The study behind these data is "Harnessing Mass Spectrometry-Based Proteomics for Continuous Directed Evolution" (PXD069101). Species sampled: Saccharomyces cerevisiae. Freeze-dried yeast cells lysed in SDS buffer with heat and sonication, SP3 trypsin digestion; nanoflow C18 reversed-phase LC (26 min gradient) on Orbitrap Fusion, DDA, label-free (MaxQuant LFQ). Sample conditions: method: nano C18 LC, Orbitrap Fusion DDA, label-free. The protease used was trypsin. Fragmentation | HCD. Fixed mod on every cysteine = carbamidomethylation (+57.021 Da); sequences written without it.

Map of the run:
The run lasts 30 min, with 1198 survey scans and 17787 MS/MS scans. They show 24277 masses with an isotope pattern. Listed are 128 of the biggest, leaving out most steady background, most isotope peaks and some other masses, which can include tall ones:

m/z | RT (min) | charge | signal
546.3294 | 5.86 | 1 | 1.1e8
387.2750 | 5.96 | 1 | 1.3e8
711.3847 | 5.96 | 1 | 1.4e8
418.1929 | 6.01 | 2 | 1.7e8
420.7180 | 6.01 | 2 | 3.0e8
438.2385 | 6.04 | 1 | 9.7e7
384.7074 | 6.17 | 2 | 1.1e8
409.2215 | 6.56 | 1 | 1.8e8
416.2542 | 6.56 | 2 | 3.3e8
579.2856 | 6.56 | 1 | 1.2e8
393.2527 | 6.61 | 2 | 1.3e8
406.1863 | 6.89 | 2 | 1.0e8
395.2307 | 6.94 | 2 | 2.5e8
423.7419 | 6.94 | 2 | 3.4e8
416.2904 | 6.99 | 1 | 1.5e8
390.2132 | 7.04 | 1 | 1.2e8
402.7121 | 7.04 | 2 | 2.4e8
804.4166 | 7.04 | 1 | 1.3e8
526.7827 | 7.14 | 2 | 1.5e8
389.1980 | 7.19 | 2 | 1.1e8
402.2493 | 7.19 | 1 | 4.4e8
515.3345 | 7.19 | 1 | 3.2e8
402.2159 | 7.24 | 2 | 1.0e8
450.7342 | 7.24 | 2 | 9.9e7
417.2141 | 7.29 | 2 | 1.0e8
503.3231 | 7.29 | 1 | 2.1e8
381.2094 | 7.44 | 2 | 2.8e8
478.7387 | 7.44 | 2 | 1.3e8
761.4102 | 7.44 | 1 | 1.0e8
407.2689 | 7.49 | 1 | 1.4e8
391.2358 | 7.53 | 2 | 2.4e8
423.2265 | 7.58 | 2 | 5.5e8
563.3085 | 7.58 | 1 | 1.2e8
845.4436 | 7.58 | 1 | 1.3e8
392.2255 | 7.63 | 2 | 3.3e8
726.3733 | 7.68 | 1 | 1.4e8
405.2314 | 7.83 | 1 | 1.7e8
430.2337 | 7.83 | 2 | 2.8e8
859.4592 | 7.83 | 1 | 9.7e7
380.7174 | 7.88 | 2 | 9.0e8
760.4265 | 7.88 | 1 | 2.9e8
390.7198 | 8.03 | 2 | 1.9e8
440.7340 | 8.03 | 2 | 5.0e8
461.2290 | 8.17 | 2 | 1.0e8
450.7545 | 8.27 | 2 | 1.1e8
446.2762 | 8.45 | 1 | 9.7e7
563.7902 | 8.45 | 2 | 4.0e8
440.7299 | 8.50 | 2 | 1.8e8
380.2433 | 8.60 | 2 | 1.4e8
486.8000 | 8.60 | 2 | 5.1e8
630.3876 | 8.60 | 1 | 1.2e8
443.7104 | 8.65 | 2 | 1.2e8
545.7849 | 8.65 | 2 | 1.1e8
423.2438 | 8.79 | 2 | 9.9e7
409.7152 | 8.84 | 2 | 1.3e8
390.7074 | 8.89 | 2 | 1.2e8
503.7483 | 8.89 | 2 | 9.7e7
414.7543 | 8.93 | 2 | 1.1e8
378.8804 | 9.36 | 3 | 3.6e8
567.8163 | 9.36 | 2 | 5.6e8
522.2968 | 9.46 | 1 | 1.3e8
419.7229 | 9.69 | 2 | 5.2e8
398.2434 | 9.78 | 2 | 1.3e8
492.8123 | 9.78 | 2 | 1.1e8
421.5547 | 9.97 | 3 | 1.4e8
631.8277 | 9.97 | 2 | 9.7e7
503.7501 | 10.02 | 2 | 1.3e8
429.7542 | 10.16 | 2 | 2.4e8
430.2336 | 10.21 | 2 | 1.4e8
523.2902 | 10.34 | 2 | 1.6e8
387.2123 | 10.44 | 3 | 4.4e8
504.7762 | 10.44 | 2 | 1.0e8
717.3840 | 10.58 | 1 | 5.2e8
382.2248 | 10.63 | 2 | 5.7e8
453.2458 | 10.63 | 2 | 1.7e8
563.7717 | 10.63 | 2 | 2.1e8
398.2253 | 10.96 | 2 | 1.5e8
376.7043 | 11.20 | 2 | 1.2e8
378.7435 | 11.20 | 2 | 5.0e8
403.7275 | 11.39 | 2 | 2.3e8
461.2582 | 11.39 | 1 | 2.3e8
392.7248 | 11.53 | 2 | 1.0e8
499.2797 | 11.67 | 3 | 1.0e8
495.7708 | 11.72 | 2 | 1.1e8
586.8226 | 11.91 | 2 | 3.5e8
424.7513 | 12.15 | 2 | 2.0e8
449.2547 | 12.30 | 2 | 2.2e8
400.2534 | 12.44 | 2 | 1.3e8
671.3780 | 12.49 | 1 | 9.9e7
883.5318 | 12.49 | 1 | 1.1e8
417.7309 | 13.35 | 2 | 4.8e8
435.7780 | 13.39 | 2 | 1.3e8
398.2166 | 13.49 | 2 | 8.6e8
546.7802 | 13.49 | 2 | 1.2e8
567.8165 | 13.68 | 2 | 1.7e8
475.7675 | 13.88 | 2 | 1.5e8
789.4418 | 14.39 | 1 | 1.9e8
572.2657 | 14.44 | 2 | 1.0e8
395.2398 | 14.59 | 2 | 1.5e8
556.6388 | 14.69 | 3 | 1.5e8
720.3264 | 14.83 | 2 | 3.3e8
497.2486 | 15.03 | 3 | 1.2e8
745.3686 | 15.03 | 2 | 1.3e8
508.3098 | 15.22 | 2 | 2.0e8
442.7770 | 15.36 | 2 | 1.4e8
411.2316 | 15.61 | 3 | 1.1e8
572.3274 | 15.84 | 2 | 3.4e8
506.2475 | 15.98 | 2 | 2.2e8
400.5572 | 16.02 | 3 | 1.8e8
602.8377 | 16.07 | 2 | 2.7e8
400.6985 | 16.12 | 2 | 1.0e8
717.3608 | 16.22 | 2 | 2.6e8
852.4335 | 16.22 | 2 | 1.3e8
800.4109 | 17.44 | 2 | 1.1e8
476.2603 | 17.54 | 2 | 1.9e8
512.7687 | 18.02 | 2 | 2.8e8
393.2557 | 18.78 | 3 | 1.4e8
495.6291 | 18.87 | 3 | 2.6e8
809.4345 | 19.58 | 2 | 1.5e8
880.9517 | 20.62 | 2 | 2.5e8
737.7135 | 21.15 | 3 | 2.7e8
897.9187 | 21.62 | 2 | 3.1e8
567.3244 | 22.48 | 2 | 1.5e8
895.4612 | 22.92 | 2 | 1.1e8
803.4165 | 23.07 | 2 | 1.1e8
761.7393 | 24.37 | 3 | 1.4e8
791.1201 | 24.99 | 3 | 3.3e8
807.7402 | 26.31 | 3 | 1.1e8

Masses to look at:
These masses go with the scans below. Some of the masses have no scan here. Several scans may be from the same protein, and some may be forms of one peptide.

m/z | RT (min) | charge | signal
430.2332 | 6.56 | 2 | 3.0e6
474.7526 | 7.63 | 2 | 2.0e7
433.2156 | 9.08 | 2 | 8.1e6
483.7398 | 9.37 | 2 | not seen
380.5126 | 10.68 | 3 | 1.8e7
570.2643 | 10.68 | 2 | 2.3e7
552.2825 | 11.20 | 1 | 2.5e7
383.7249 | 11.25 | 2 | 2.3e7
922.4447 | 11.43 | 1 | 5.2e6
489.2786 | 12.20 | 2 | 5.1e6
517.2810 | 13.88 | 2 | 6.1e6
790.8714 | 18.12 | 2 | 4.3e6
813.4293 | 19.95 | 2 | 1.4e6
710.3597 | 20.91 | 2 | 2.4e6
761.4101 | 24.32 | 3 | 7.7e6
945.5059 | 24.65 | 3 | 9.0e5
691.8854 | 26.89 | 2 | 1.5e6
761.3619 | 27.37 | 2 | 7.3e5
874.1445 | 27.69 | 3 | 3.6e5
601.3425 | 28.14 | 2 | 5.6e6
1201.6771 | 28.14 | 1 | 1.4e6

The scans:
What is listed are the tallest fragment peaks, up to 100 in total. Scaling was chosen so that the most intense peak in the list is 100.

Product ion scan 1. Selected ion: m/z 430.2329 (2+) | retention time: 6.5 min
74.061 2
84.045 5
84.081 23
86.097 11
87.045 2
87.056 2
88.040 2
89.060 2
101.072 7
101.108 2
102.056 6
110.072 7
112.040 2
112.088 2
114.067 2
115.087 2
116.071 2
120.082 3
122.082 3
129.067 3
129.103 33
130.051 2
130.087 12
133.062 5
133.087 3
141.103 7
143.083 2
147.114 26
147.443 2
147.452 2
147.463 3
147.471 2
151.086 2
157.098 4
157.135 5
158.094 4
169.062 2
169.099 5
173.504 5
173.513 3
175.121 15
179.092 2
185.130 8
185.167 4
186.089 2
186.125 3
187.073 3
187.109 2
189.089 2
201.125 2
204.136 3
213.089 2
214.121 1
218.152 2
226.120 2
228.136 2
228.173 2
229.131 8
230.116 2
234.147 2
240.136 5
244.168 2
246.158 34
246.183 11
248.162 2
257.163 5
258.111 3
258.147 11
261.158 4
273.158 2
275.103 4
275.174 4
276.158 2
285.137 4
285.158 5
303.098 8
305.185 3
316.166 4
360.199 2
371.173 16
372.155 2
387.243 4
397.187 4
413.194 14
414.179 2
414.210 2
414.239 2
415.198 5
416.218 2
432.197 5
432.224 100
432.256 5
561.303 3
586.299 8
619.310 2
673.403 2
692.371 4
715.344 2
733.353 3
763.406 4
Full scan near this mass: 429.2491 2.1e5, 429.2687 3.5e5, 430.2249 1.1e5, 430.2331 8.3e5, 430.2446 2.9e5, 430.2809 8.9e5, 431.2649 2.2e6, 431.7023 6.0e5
Ion assignments: no ion series assigned
Best match: no confident match

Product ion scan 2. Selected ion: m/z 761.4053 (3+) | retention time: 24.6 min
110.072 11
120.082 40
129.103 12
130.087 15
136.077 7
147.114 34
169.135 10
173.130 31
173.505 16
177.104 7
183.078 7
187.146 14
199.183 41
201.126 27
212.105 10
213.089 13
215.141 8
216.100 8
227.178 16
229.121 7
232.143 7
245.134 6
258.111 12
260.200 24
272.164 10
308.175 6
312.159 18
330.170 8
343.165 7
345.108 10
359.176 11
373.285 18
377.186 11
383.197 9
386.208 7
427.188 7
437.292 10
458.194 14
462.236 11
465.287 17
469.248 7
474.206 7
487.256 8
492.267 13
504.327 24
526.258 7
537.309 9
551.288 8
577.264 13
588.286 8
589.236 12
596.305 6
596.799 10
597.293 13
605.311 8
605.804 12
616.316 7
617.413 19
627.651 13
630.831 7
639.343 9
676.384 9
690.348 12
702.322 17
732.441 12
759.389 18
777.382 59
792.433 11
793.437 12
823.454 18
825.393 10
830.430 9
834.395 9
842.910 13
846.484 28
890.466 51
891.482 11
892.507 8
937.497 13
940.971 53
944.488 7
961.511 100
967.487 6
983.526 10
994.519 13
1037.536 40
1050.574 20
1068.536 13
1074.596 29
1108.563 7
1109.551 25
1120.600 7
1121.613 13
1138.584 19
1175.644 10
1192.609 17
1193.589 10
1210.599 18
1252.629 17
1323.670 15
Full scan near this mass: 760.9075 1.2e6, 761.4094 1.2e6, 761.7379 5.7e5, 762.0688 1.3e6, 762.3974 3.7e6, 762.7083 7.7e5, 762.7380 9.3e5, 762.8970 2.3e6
Ion assignments: no ion series assigned
Best match: not identified

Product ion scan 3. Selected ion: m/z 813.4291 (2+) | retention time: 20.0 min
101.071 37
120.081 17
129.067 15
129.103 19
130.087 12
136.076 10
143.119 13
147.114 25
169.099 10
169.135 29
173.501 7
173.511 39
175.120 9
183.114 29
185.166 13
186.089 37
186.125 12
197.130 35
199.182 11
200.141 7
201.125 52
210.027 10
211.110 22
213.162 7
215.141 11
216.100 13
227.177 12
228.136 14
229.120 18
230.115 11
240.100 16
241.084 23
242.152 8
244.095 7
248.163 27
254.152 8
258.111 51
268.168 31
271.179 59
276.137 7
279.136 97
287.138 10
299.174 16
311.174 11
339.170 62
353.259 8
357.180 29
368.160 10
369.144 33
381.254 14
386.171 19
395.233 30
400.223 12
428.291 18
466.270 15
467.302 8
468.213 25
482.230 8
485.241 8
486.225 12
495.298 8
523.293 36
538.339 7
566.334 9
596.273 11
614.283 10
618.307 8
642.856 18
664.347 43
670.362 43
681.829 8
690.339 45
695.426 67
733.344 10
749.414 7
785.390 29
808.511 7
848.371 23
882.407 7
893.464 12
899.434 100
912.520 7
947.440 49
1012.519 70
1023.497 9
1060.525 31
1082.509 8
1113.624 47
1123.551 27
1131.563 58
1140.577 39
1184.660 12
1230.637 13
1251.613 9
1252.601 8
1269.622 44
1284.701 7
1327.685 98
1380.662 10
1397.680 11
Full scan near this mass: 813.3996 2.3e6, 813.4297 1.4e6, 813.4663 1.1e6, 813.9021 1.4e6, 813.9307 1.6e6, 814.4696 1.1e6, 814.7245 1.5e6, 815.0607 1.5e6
Ion assignments: 147.114 is y1; 733.344 is y6; 848.371 is y7; 947.440 is y8; 1060.525 is y9; 1131.563 is y10; 1230.637 is y11; 1327.685 is y12; 664.347 is y12^2; 129.067 is b2; 186.089 is b3; 299.174 is b4; 495.298 is b6; 566.334 is b7; 129.103 is y1-18; 130.087 is y1-17; 101.071 is a2; 271.179 is a4; 467.302 is a6; 538.339 is a7; 242.152 is int. AGL; 268.168 is int. GLP; 381.254 is int. LPVA
Best match: GAGLPVAIVDDQDEVK
Confidence: 99%
From: Protein YGP1 (YGP1, P38616)

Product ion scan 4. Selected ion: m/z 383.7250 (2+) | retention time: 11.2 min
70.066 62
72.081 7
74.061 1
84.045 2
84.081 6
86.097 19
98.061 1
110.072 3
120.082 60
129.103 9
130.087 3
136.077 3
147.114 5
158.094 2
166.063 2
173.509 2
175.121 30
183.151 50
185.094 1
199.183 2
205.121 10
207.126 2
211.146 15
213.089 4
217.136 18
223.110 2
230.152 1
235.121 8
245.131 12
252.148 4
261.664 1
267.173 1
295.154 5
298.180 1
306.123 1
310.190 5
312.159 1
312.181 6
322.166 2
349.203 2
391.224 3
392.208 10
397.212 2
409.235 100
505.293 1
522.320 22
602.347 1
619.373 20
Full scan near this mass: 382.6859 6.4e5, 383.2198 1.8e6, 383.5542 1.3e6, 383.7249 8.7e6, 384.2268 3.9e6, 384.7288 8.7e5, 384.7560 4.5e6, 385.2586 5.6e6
Ion assignments: no ion series assigned
Best match: unidentified

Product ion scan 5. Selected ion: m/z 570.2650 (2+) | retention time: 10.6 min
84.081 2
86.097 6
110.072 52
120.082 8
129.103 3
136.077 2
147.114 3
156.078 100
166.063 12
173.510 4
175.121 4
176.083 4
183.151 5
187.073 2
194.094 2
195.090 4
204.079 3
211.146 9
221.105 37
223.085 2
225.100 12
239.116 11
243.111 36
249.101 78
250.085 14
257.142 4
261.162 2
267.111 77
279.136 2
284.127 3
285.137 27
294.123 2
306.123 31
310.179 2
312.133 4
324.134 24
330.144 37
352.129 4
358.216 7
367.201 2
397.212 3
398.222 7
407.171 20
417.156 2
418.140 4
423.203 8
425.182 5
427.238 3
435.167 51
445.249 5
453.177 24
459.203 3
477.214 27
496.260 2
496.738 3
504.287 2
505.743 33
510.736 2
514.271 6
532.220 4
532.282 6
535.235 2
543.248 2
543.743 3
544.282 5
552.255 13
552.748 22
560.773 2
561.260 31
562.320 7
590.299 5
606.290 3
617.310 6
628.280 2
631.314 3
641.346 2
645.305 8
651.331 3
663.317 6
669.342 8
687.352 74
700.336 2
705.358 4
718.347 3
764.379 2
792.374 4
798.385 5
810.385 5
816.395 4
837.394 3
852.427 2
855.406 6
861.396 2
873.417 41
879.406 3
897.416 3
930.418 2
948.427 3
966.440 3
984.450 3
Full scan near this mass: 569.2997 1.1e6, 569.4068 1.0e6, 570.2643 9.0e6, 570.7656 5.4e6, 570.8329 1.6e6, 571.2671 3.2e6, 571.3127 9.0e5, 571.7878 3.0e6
Ion assignments: 156.078 is y1; 243.111 is y2; 330.144 is y3; 477.214 is y4; 590.299 is y5; 687.352 is y6; 816.395 is y7; 873.417 is y8; 505.743 is y9^2; 267.111 is b2; 324.134 is b3; 453.177 is b4; 663.317 is b6; 810.385 is b7; 897.416 is b8; 984.450 is b9; 225.100 is y2-18; 312.133 is y3-18; 459.203 is y4-18; 669.342 is y6-18; 798.385 is y7-18; 855.406 is y8-18; 496.738 is y9-18^2; 249.101 is b2-18; 306.123 is b3-18; 435.167 is b4-18; 532.220 is b5-18; 645.305 is b6-18; 792.374 is b7-18; 879.406 is b8-18; 966.440 is b9-18; 239.116 is a2; 425.182 is a4; 561.260 is precursor-18^2; 183.151 is int. PL-28; 187.073 is int. GE; 195.090 is int. HG; 211.146 is int. PL; 261.162 is int. LF; 284.127 is int. GEP; 358.216 is int. PLF; 397.212 is int. GEPL; 445.249 is int. PLFS; 532.282 is int. PLFSS; 86.097 is imm(L/I); 110.072 is imm(H); 120.082 is imm(F)
Best match: EHGEPLFSSH
Confidence: 99%
From: Fructose-bisphosphate aldolase (FBA1, P14540)

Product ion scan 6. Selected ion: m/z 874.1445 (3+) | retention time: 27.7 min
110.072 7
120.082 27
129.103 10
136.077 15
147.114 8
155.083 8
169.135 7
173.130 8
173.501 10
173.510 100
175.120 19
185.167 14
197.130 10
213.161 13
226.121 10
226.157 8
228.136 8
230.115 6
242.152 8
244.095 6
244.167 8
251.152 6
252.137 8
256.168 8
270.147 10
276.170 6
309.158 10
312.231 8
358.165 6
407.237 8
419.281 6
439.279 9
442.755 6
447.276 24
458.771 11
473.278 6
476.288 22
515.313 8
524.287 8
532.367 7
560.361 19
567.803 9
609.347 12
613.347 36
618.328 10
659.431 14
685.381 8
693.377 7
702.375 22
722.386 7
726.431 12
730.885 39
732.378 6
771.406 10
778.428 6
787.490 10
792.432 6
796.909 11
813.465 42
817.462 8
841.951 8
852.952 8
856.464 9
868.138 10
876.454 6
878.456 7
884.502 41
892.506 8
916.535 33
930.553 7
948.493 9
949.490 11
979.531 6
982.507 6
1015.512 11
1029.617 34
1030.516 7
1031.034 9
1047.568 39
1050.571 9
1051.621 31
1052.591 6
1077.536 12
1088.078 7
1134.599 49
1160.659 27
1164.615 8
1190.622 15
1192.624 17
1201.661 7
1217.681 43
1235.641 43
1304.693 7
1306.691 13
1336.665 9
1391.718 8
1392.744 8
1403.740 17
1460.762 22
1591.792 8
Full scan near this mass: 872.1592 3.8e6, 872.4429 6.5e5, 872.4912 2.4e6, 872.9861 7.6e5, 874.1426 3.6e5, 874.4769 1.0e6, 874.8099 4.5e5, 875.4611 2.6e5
Ion assignments: 175.120 is y1; 276.170 is y2; 476.288 is y4; 613.347 is y5; 726.431 is y6; 813.465 is y7; 407.237 is y7^2; 884.502 is y8; 442.755 is y8^2; 1047.568 is y9; 524.287 is y9^2; 1134.599 is y10; 567.803 is y10^2; 1235.641 is y11; 618.328 is y11^2; 1306.691 is y12; 1403.740 is y13; 702.375 is y13^2; 1460.762 is y14; 730.885 is y14^2; 1591.792 is y15; 852.952 is y16^2; 1031.034 is y19^2; 197.130 is b2; 447.276 is b4; 560.361 is b5; 659.431 is b6; 787.490 is b7; 916.535 is b8; 458.771 is b8^2; 1029.617 is b9; 515.313 is b9^2; 1160.659 is b10; 1217.681 is b11; 609.347 is b11^2; 778.428 is b15-18^2; 1164.615 is b22-17^2; 169.135 is a2; 419.281 is a4; 532.367 is a5; 868.138 is precursor-18^3; 155.083 is int. GP; 185.167 is int. IV-28; 213.161 is int. IV; 226.121 is int. GPA; 228.136 is int. VQ; 251.152 is int. IH; 252.137 is int. PAT-18; 270.147 is int. PAT; 110.072 is imm(H); 136.077 is imm(Y)
Best match: VPIHIVQELMGPATSYASIHSLTR
Confidence: 99%
From: Transcriptional modulator WTM1 (WTM1, Q12363)

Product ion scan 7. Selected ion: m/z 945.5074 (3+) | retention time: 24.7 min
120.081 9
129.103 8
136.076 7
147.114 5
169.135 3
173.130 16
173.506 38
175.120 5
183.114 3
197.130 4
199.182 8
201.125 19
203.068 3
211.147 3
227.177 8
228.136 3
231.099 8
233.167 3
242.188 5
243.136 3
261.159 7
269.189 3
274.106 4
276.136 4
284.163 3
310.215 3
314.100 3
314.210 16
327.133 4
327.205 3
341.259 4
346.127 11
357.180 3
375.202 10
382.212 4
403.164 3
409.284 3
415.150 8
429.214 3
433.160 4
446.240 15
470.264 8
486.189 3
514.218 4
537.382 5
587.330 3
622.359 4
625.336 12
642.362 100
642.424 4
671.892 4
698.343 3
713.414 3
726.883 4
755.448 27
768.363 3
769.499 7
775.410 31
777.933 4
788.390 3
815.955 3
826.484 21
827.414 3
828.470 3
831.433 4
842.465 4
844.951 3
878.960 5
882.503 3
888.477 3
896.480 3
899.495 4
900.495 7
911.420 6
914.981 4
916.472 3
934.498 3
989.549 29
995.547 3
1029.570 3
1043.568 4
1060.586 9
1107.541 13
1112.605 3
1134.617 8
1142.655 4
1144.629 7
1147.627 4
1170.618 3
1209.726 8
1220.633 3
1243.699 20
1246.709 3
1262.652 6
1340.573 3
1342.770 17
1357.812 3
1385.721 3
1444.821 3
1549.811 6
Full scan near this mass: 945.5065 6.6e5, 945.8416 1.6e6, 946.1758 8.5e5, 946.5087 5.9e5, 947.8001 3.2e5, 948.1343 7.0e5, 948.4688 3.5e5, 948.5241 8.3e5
Ion assignments: 147.114 is y1; 261.159 is y2; 375.202 is y3; 446.240 is y4; 642.362 is y6; 755.448 is y7; 826.484 is y8; 989.549 is y9; 1060.586 is y10; 1147.627 is y11; 1262.652 is y12; 201.125 is b2; 314.210 is b3; 934.498 is b8; 1144.629 is b10; 1243.699 is b11; 622.359 is b11^2; 1342.770 is b12; 671.892 is b12^2; 129.103 is y1-18; 429.214 is y4-17; 625.336 is y6-17; 1043.568 is y10-17; 183.114 is b2-18; 788.390 is b7-18; 713.414 is b13-18^2; 777.933 is b14-18^2; 878.960 is b16-18^2; 914.981 is b17-17^2; 173.130 is a2; 169.135 is int. PV-28; 197.130 is int. PV; 199.182 is int. II-28; 203.068 is int. DS; 211.147 is int. PI; 227.177 is int. II; 231.099 is int. TE; 274.106 is int. DSA; 310.215 is int. PIV; 346.127 is int. DTE; 382.212 is int. PVAN; 409.284 is int. PIVV; 433.160 is int. TEDS; 120.081 is imm(F); 136.076 is imm(Y)
Best match: SIIFDTEKPIVVTEDSAYAIPVANNK
Confidence: 99%
From: Protein YGP1 (YGP1, P38616)

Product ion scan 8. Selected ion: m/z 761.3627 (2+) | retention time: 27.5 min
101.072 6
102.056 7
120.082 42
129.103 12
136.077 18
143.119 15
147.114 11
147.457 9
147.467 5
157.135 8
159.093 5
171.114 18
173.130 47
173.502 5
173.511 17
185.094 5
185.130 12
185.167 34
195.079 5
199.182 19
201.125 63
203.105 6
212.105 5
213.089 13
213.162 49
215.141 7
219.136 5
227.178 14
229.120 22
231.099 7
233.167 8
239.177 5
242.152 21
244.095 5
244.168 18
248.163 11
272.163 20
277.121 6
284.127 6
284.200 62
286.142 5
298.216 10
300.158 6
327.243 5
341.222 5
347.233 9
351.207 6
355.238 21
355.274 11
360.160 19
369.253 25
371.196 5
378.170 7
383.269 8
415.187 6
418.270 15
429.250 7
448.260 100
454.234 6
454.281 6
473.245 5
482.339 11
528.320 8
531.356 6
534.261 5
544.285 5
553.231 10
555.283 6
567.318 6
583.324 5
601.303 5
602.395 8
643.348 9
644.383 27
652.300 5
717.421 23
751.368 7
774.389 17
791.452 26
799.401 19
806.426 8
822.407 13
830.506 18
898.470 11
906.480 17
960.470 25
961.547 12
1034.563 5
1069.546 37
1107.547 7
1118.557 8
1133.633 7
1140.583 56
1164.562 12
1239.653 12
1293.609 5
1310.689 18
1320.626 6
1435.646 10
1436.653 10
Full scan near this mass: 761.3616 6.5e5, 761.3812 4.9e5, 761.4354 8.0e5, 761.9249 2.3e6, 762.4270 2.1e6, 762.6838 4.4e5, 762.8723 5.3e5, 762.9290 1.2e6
Ion assignments: 147.114 is y1; 244.168 is y2; 429.250 is y4; 528.320 is y5; 643.348 is y6; 774.389 is y7; 960.470 is y8; 1107.547 is y9; 1164.562 is y10; 1293.609 is y11; 229.120 is b2; 415.187 is b4; 129.103 is y1-18; 201.125 is a2; 101.072 is imm(Q); 102.056 is imm(E); 120.082 is imm(F); 159.093 is imm(W)
Best match: DLEGFWMDVGQPK
Confidence: 99%
From: Mannose-1-phosphate guanyltransferase (PSA1, P41940)

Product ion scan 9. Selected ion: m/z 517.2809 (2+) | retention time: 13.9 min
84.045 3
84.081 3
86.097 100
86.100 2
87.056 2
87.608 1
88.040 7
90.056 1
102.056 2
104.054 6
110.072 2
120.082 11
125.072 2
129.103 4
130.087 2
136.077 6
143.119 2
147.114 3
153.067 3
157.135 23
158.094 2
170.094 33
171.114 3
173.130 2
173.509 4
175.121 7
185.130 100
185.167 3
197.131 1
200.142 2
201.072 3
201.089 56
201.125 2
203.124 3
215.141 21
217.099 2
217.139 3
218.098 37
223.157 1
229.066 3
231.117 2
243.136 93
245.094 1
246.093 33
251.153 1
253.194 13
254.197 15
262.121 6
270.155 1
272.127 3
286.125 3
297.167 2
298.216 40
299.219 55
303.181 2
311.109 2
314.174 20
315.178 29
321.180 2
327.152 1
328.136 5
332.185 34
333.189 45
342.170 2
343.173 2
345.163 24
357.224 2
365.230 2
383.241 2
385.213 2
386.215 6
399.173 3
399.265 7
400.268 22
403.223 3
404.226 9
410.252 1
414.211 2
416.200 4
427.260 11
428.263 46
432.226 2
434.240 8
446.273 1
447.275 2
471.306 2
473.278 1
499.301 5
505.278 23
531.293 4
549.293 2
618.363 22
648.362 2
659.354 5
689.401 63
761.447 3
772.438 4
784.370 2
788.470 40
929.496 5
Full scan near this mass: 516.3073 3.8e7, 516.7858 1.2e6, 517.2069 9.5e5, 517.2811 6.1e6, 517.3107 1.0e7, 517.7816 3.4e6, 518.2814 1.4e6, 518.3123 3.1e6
Ion assignments: 175.121 is y1; 333.189 is y3; 434.240 is y4; 505.278 is y5; 618.363 is y6; 689.401 is y7; 788.470 is y8; 246.093 is b2; 345.163 is b3; 416.200 is b4; 158.094 is y1-17; 315.178 is y3-18; 229.066 is b2-17; 327.152 is b3-18; 328.136 is b3-17; 399.173 is b4-17; 87.056 is a1; 218.098 is a2; 86.097 is imm(L/I); 104.054 is imm(M)
Best match: NMVALATSAR
Confidence: 99%
From: Homoserine O-acetyltransferase (MET2, P08465)

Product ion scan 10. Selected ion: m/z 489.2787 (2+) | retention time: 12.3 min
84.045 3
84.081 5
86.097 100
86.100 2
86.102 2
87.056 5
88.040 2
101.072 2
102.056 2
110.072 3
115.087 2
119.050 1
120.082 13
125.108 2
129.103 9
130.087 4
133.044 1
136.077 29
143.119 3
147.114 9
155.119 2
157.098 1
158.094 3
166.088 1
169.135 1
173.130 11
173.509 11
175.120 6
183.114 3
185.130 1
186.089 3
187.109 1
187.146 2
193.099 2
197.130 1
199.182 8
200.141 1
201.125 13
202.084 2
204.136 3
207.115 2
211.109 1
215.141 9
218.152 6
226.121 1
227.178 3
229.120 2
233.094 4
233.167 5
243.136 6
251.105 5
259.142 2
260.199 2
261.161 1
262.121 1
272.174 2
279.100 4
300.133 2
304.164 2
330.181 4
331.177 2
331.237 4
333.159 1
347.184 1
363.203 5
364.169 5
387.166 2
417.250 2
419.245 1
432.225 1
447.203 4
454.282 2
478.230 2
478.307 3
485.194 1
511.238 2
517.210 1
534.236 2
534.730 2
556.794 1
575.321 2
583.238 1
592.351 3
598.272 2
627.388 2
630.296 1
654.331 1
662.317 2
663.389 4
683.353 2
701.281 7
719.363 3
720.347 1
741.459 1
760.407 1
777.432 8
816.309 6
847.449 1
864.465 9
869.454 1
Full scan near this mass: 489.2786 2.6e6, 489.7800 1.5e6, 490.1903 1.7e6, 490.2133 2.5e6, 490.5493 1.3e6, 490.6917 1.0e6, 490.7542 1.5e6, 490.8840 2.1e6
Ion assignments: 147.114 is y1; 218.152 is y2; 331.237 is y3; 478.307 is y4; 592.351 is y5; 663.389 is y6; 777.432 is y7; 864.465 is y8; 201.125 is b2; 760.407 is b7; 129.103 is y1-18; 130.087 is y1-17; 200.141 is y2-18; 575.321 is y5-17; 183.114 is b2-18; 630.296 is b6-17; 173.130 is a2; 158.094 is int. NA-28; 185.130 is int. IA; 186.089 is int. NA; 202.084 is int. SN; 233.167 is int. FI-28; 261.161 is int. FI; 262.121 is int. NF; 300.133 is int. NAN; 333.159 is int. ANF; 387.166 is int. SNAN; 447.203 is int. NANF; 84.081 is imm(K-17); 86.097 is imm(L/I); 87.056 is imm(N); 120.082 is imm(F)
Best match: LSNANFIAK
Confidence: 99%
From: Phenylalanine--tRNA ligase beta subunit (FRS1, P15624)

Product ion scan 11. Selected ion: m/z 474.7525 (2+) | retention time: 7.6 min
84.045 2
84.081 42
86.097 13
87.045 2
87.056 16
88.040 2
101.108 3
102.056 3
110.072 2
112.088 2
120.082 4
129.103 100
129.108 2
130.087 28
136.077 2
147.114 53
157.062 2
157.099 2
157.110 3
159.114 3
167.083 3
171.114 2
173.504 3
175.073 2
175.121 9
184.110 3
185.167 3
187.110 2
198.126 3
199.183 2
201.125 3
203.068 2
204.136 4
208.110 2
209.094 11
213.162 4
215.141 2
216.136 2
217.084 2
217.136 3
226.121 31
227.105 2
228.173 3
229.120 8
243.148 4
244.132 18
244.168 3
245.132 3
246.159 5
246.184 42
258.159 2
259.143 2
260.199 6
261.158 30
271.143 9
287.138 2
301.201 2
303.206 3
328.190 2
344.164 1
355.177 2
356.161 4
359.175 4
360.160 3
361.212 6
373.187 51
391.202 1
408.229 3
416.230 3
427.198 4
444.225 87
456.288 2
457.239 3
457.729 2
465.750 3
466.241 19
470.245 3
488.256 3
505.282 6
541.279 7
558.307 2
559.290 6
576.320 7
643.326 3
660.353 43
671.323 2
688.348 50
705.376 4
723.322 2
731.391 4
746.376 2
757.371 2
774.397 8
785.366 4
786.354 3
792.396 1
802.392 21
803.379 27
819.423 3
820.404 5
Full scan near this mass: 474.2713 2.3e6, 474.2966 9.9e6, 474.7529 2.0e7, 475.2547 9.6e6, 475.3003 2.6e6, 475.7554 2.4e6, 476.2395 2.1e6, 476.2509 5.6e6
Ion assignments: 147.114 is y1; 261.158 is y2; 408.229 is y3; 505.282 is y4; 576.320 is y5; 792.396 is y7; 258.159 is b2; 373.187 is b3; 444.225 is b4; 541.279 is b5; 271.143 is b5^2; 688.348 is b6; 802.392 is b7; 129.103 is y1-18; 130.087 is y1-17; 243.148 is y2-18; 244.132 is y2-17; 391.202 is y3-17; 488.256 is y4-17; 559.290 is y5-17; 355.177 is b3-18; 356.161 is b3-17; 427.198 is b4-17; 671.323 is b6-17; 785.366 is b7-17; 416.230 is a4; 660.353 is a6; 774.397 is a7; 465.750 is precursor-18^2; 466.241 is precursor-17^2; 217.084 is int. TD; 217.136 is int. PF-28; 245.132 is int. PF; 359.175 is int. PFN; 84.081 is imm(K-17); 87.056 is imm(N); 88.040 is imm(D); 101.108 is imm(K); 112.088 is imm(R-17); 120.082 is imm(F)
Best match: RTDAPFNK
Confidence: 99%
From: Large ribosomal subunit protein eL18B (RPL18B, P0CX50)

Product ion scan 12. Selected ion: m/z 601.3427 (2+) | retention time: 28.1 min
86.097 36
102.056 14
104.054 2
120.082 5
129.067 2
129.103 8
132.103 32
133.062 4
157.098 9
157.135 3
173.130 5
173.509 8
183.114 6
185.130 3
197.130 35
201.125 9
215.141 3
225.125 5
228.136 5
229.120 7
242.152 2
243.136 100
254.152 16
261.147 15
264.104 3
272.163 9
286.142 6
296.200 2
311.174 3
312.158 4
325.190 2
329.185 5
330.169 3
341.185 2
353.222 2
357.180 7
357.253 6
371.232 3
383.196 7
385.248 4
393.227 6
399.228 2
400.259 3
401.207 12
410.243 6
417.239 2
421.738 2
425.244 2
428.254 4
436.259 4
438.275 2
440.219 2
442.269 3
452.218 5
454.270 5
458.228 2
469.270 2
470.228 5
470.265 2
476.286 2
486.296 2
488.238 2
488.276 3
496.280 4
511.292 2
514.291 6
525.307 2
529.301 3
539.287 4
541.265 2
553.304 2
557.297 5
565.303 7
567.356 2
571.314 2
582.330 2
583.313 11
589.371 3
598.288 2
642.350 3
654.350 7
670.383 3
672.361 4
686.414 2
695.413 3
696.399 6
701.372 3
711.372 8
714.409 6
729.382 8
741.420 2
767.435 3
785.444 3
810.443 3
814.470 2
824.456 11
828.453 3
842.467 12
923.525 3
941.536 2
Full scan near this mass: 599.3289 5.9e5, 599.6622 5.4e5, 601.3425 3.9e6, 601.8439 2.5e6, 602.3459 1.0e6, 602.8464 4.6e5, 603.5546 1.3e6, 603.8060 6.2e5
Ion assignments: 132.103 is y1; 261.147 is y2; 417.239 is y4; 488.276 is y5; 201.125 is b2; 272.163 is b3; 385.248 is b4; 514.291 is b5; 714.409 is b7; 785.444 is b8; 842.467 is b9; 941.536 is b10; 243.136 is y2-18; 399.228 is y4-18; 470.265 is y5-18; 670.383 is y7-18; 183.114 is b2-18; 254.152 is b3-18; 496.280 is b5-18; 583.313 is b6-18; 696.399 is b7-18; 767.435 is b8-18; 824.456 is b9-18; 923.525 is b10-18; 173.130 is a2; 357.253 is a4; 486.296 is a5; 686.414 is a7; 814.470 is a9; 129.067 is int. AG; 129.103 is int. GV-28; 157.098 is int. GV; 157.135 is int. AI-28; 185.130 is int. AI; 228.136 is int. AGV; 229.120 is int. VE; 242.152 is int. LAG; 286.142 is int. GVE; 312.158 is int. IES-18; 329.185 is int. SLAG; 330.169 is int. IES; 357.180 is int. AGVE; 401.207 is int. SAIE; 86.097 is imm(L/I); 102.056 is imm(E)
Best match: LSAIESLAGVEI
Confidence: 99%
From: Plasma membrane ATPase 1 (PMA1, P05030) (or a close relative)

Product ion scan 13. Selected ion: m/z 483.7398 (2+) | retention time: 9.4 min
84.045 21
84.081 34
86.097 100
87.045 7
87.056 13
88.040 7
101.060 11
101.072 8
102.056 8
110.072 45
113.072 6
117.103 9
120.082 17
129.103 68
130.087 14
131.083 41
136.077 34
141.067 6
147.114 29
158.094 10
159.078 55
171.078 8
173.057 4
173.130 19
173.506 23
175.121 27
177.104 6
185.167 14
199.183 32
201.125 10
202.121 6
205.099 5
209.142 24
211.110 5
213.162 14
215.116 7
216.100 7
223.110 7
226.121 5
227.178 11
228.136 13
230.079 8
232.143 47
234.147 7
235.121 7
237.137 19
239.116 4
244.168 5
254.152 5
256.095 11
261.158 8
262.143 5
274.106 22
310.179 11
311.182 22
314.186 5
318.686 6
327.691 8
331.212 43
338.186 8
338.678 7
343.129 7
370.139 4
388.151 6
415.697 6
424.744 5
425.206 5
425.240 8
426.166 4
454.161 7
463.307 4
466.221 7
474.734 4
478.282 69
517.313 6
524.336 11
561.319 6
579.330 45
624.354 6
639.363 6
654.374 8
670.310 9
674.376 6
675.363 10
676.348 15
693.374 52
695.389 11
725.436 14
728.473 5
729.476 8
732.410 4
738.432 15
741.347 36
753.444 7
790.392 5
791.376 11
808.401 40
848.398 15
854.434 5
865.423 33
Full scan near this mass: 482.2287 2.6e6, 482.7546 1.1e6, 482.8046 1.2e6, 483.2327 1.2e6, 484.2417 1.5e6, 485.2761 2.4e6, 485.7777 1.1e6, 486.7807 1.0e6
Ion assignments: 175.121 is y1; 232.143 is y2; 331.212 is y3; 478.282 is y4; 579.330 is y5; 693.374 is y6; 808.401 is y7; 865.423 is y8; 159.078 is b2; 274.106 is b3; 388.151 is b4; 158.094 is y1-17; 215.116 is y2-17; 314.186 is y3-17; 561.319 is y5-18; 675.363 is y6-18; 676.348 is y6-17; 338.186 is y6-18^2; 338.678 is y6-17^2; 790.392 is y7-18; 791.376 is y7-17; 848.398 is y8-17; 141.067 is b2-18; 256.095 is b3-18; 370.139 is b4-18; 131.083 is a2; 474.734 is precursor-18^2; 87.056 is imm(N); 88.040 is imm(D); 120.082 is imm(F)
Best match: TGDNTFVGR
Confidence: 99%
From: Plasma membrane ATPase 1 (PMA1, P05030) (or a close relative)

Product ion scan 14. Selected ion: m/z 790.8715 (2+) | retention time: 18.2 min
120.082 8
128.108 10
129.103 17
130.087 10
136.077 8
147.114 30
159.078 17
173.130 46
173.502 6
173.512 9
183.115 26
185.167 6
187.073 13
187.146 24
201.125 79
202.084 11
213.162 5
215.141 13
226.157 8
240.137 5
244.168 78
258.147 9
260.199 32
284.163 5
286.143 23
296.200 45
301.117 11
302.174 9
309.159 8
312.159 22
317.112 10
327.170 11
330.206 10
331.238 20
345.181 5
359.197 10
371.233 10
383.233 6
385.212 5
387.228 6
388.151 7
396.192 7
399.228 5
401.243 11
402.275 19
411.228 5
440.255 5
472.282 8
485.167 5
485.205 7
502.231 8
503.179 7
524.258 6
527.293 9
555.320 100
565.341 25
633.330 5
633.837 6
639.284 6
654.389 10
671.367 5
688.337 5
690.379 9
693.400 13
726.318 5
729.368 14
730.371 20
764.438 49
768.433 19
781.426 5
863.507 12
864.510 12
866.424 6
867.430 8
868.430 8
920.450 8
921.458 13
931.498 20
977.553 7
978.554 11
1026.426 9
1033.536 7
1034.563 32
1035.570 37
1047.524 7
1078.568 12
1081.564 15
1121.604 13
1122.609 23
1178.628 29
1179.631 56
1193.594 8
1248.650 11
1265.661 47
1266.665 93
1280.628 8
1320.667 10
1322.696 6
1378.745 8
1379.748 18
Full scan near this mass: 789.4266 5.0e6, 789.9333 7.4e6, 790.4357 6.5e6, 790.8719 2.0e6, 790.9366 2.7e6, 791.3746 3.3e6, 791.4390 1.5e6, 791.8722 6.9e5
Ion assignments: 147.114 is y1; 244.168 is y2; 359.197 is y3; 555.320 is y5; 654.389 is y6; 768.433 is y7; 931.498 is y8; 1078.568 is y9; 1193.594 is y10; 1280.628 is y11; 187.073 is b2; 301.117 is b3; 388.151 is b4; 503.179 is b5; 1026.426 is b9; 129.103 is y1-18; 130.087 is y1-17; 226.157 is y2-18; 440.255 is y4-18; 485.167 is b5-18; 159.078 is a2; 296.200 is int. VPV; 312.159 is int. PVD; 317.112 is int. NSD; 411.228 is int. VPVD; 524.258 is int. FYNV; 120.082 is imm(F); 136.077 is imm(Y)
Best match: DANSDFYNVPVDPK
Confidence: 99%
From: Phosphoserine aminotransferase (SER1, P33330)

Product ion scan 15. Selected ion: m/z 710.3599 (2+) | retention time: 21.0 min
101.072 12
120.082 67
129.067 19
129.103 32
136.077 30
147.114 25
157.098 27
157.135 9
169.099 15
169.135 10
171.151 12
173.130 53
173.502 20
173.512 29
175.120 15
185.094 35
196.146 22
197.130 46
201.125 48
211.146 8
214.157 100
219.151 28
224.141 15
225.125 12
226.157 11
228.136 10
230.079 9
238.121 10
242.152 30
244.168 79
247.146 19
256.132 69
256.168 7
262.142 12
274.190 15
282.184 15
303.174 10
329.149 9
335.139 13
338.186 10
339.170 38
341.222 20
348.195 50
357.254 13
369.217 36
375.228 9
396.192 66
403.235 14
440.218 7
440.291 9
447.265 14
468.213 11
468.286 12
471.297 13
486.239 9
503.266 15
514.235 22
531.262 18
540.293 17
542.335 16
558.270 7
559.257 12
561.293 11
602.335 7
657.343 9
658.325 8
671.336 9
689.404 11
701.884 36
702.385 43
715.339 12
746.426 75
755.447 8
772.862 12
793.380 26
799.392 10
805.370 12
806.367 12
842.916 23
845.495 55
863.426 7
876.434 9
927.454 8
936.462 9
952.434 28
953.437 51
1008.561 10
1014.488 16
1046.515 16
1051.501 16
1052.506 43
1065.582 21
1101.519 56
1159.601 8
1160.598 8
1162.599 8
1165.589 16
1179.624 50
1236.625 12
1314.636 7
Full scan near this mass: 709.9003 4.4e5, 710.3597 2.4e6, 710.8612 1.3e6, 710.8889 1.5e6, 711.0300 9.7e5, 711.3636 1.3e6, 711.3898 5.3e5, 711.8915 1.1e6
Ion assignments: 147.114 is y1; 262.142 is y2; 375.228 is y3; 561.293 is y5; 805.370 is y7; 952.434 is y8; 1051.501 is y9; 185.094 is b2; 256.132 is b3; 369.217 is b4; 468.286 is b5; 129.103 is y1-18; 468.213 is y8-17^2; 658.325 is y12-17^2; 238.121 is b3-18; 157.098 is a2; 228.136 is a3; 341.222 is a4; 440.291 is a5; 120.082 is imm(F); 806.367 is y7 M+1
Best match: SPALVFEDADLDK
Confidence: 99%
From: Aldehyde dehydrogenase [NAD(P)+] 1 (ALD2, P47771) (or a close relative)

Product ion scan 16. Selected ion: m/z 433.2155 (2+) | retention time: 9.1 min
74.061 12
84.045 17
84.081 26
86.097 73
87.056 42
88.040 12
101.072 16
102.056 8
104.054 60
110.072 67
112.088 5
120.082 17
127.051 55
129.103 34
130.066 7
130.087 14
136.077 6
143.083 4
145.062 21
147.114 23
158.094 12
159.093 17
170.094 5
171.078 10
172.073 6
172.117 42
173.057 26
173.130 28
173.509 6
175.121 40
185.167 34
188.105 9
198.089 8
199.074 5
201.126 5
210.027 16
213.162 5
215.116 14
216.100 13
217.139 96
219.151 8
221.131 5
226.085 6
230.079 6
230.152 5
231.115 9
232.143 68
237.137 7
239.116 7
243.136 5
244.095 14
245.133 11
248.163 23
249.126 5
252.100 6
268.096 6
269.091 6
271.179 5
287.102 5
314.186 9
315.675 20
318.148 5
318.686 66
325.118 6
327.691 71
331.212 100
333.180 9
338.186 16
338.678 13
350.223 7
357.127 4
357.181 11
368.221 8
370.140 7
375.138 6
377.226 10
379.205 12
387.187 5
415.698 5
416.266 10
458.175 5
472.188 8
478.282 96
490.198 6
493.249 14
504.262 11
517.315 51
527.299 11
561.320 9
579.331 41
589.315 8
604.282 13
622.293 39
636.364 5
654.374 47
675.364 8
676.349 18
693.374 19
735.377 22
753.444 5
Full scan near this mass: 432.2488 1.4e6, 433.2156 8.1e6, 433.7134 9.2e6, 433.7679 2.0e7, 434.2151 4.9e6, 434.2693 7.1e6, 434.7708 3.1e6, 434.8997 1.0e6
Compared with scan 13, this peptide measures about 101.05 Da lighter. Recurring here: that scan's y1, y2, y3, y4, y5 and y6. Moved by the same mass: that scan's b3 to 173.057 (b2 here), b4 to 287.102 (b3 here).
Ion assignments: 175.121 is y1; 232.143 is y2; 331.212 is y3; 478.282 is y4; 579.331 is y5; 693.374 is y6; 173.057 is b2; 287.102 is b3; 158.094 is y1-17; 215.116 is y2-17; 314.186 is y3-17; 561.320 is y5-18; 675.364 is y6-18; 676.349 is y6-17; 338.186 is y6-18^2; 338.678 is y6-17^2; 269.091 is b3-18; 370.140 is b4-18; 145.062 is a2; 74.061 is imm(T); 87.056 is imm(N); 88.040 is imm(D); 112.088 is imm(R-17); 120.082 is imm(F)
Best match: GDNTFVGR
Confidence: 99%
From: Plasma membrane ATPase 1 (PMA1, P05030) (or a close relative)

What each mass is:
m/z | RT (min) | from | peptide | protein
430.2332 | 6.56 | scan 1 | unassigned | -
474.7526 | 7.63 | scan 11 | RTDAPFNK | RPL18B
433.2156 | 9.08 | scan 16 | GDNTFVGR | PMA1 (or a close relative)
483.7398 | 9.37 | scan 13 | TGDNTFVGR | PMA1 (or a close relative)
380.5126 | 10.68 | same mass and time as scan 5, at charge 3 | EHGEPLFSSH | FBA1
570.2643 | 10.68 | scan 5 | EHGEPLFSSH | FBA1
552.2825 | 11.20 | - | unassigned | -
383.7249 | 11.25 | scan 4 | unassigned | -
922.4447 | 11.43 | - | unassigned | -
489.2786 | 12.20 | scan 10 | LSNANFIAK | FRS1
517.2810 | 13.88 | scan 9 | NMVALATSAR | MET2
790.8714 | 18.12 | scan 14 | DANSDFYNVPVDPK | SER1
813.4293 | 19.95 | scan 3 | GAGLPVAIVDDQDEVK | YGP1
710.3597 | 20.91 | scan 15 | SPALVFEDADLDK | ALD2 (or a close relative)
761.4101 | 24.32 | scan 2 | unassigned | -
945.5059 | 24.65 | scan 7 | SIIFDTEKPIVVTEDSAYAIPVANNK | YGP1
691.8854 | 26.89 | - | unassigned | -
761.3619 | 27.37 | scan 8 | DLEGFWMDVGQPK | PSA1
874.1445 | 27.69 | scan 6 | VPIHIVQELMGPATSYASIHSLTR | WTM1
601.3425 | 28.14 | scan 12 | LSAIESLAGVEI | PMA1 (or a close relative)
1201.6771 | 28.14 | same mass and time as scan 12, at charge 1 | LSAIESLAGVEI | PMA1 (or a close relative)

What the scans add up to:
- Scans 3 and 7: 2 peptides of Protein YGP1 (YGP1, P38616). These scans cover residues 146-171 and 201-216 of its 354 residues.
- Scans 12, 13 and 16: 3 peptides of Plasma membrane ATPase 1 (PMA1, P05030). These scans cover residues 263-271 and 363-374 of its 918 residues. Each could also come from a close relative.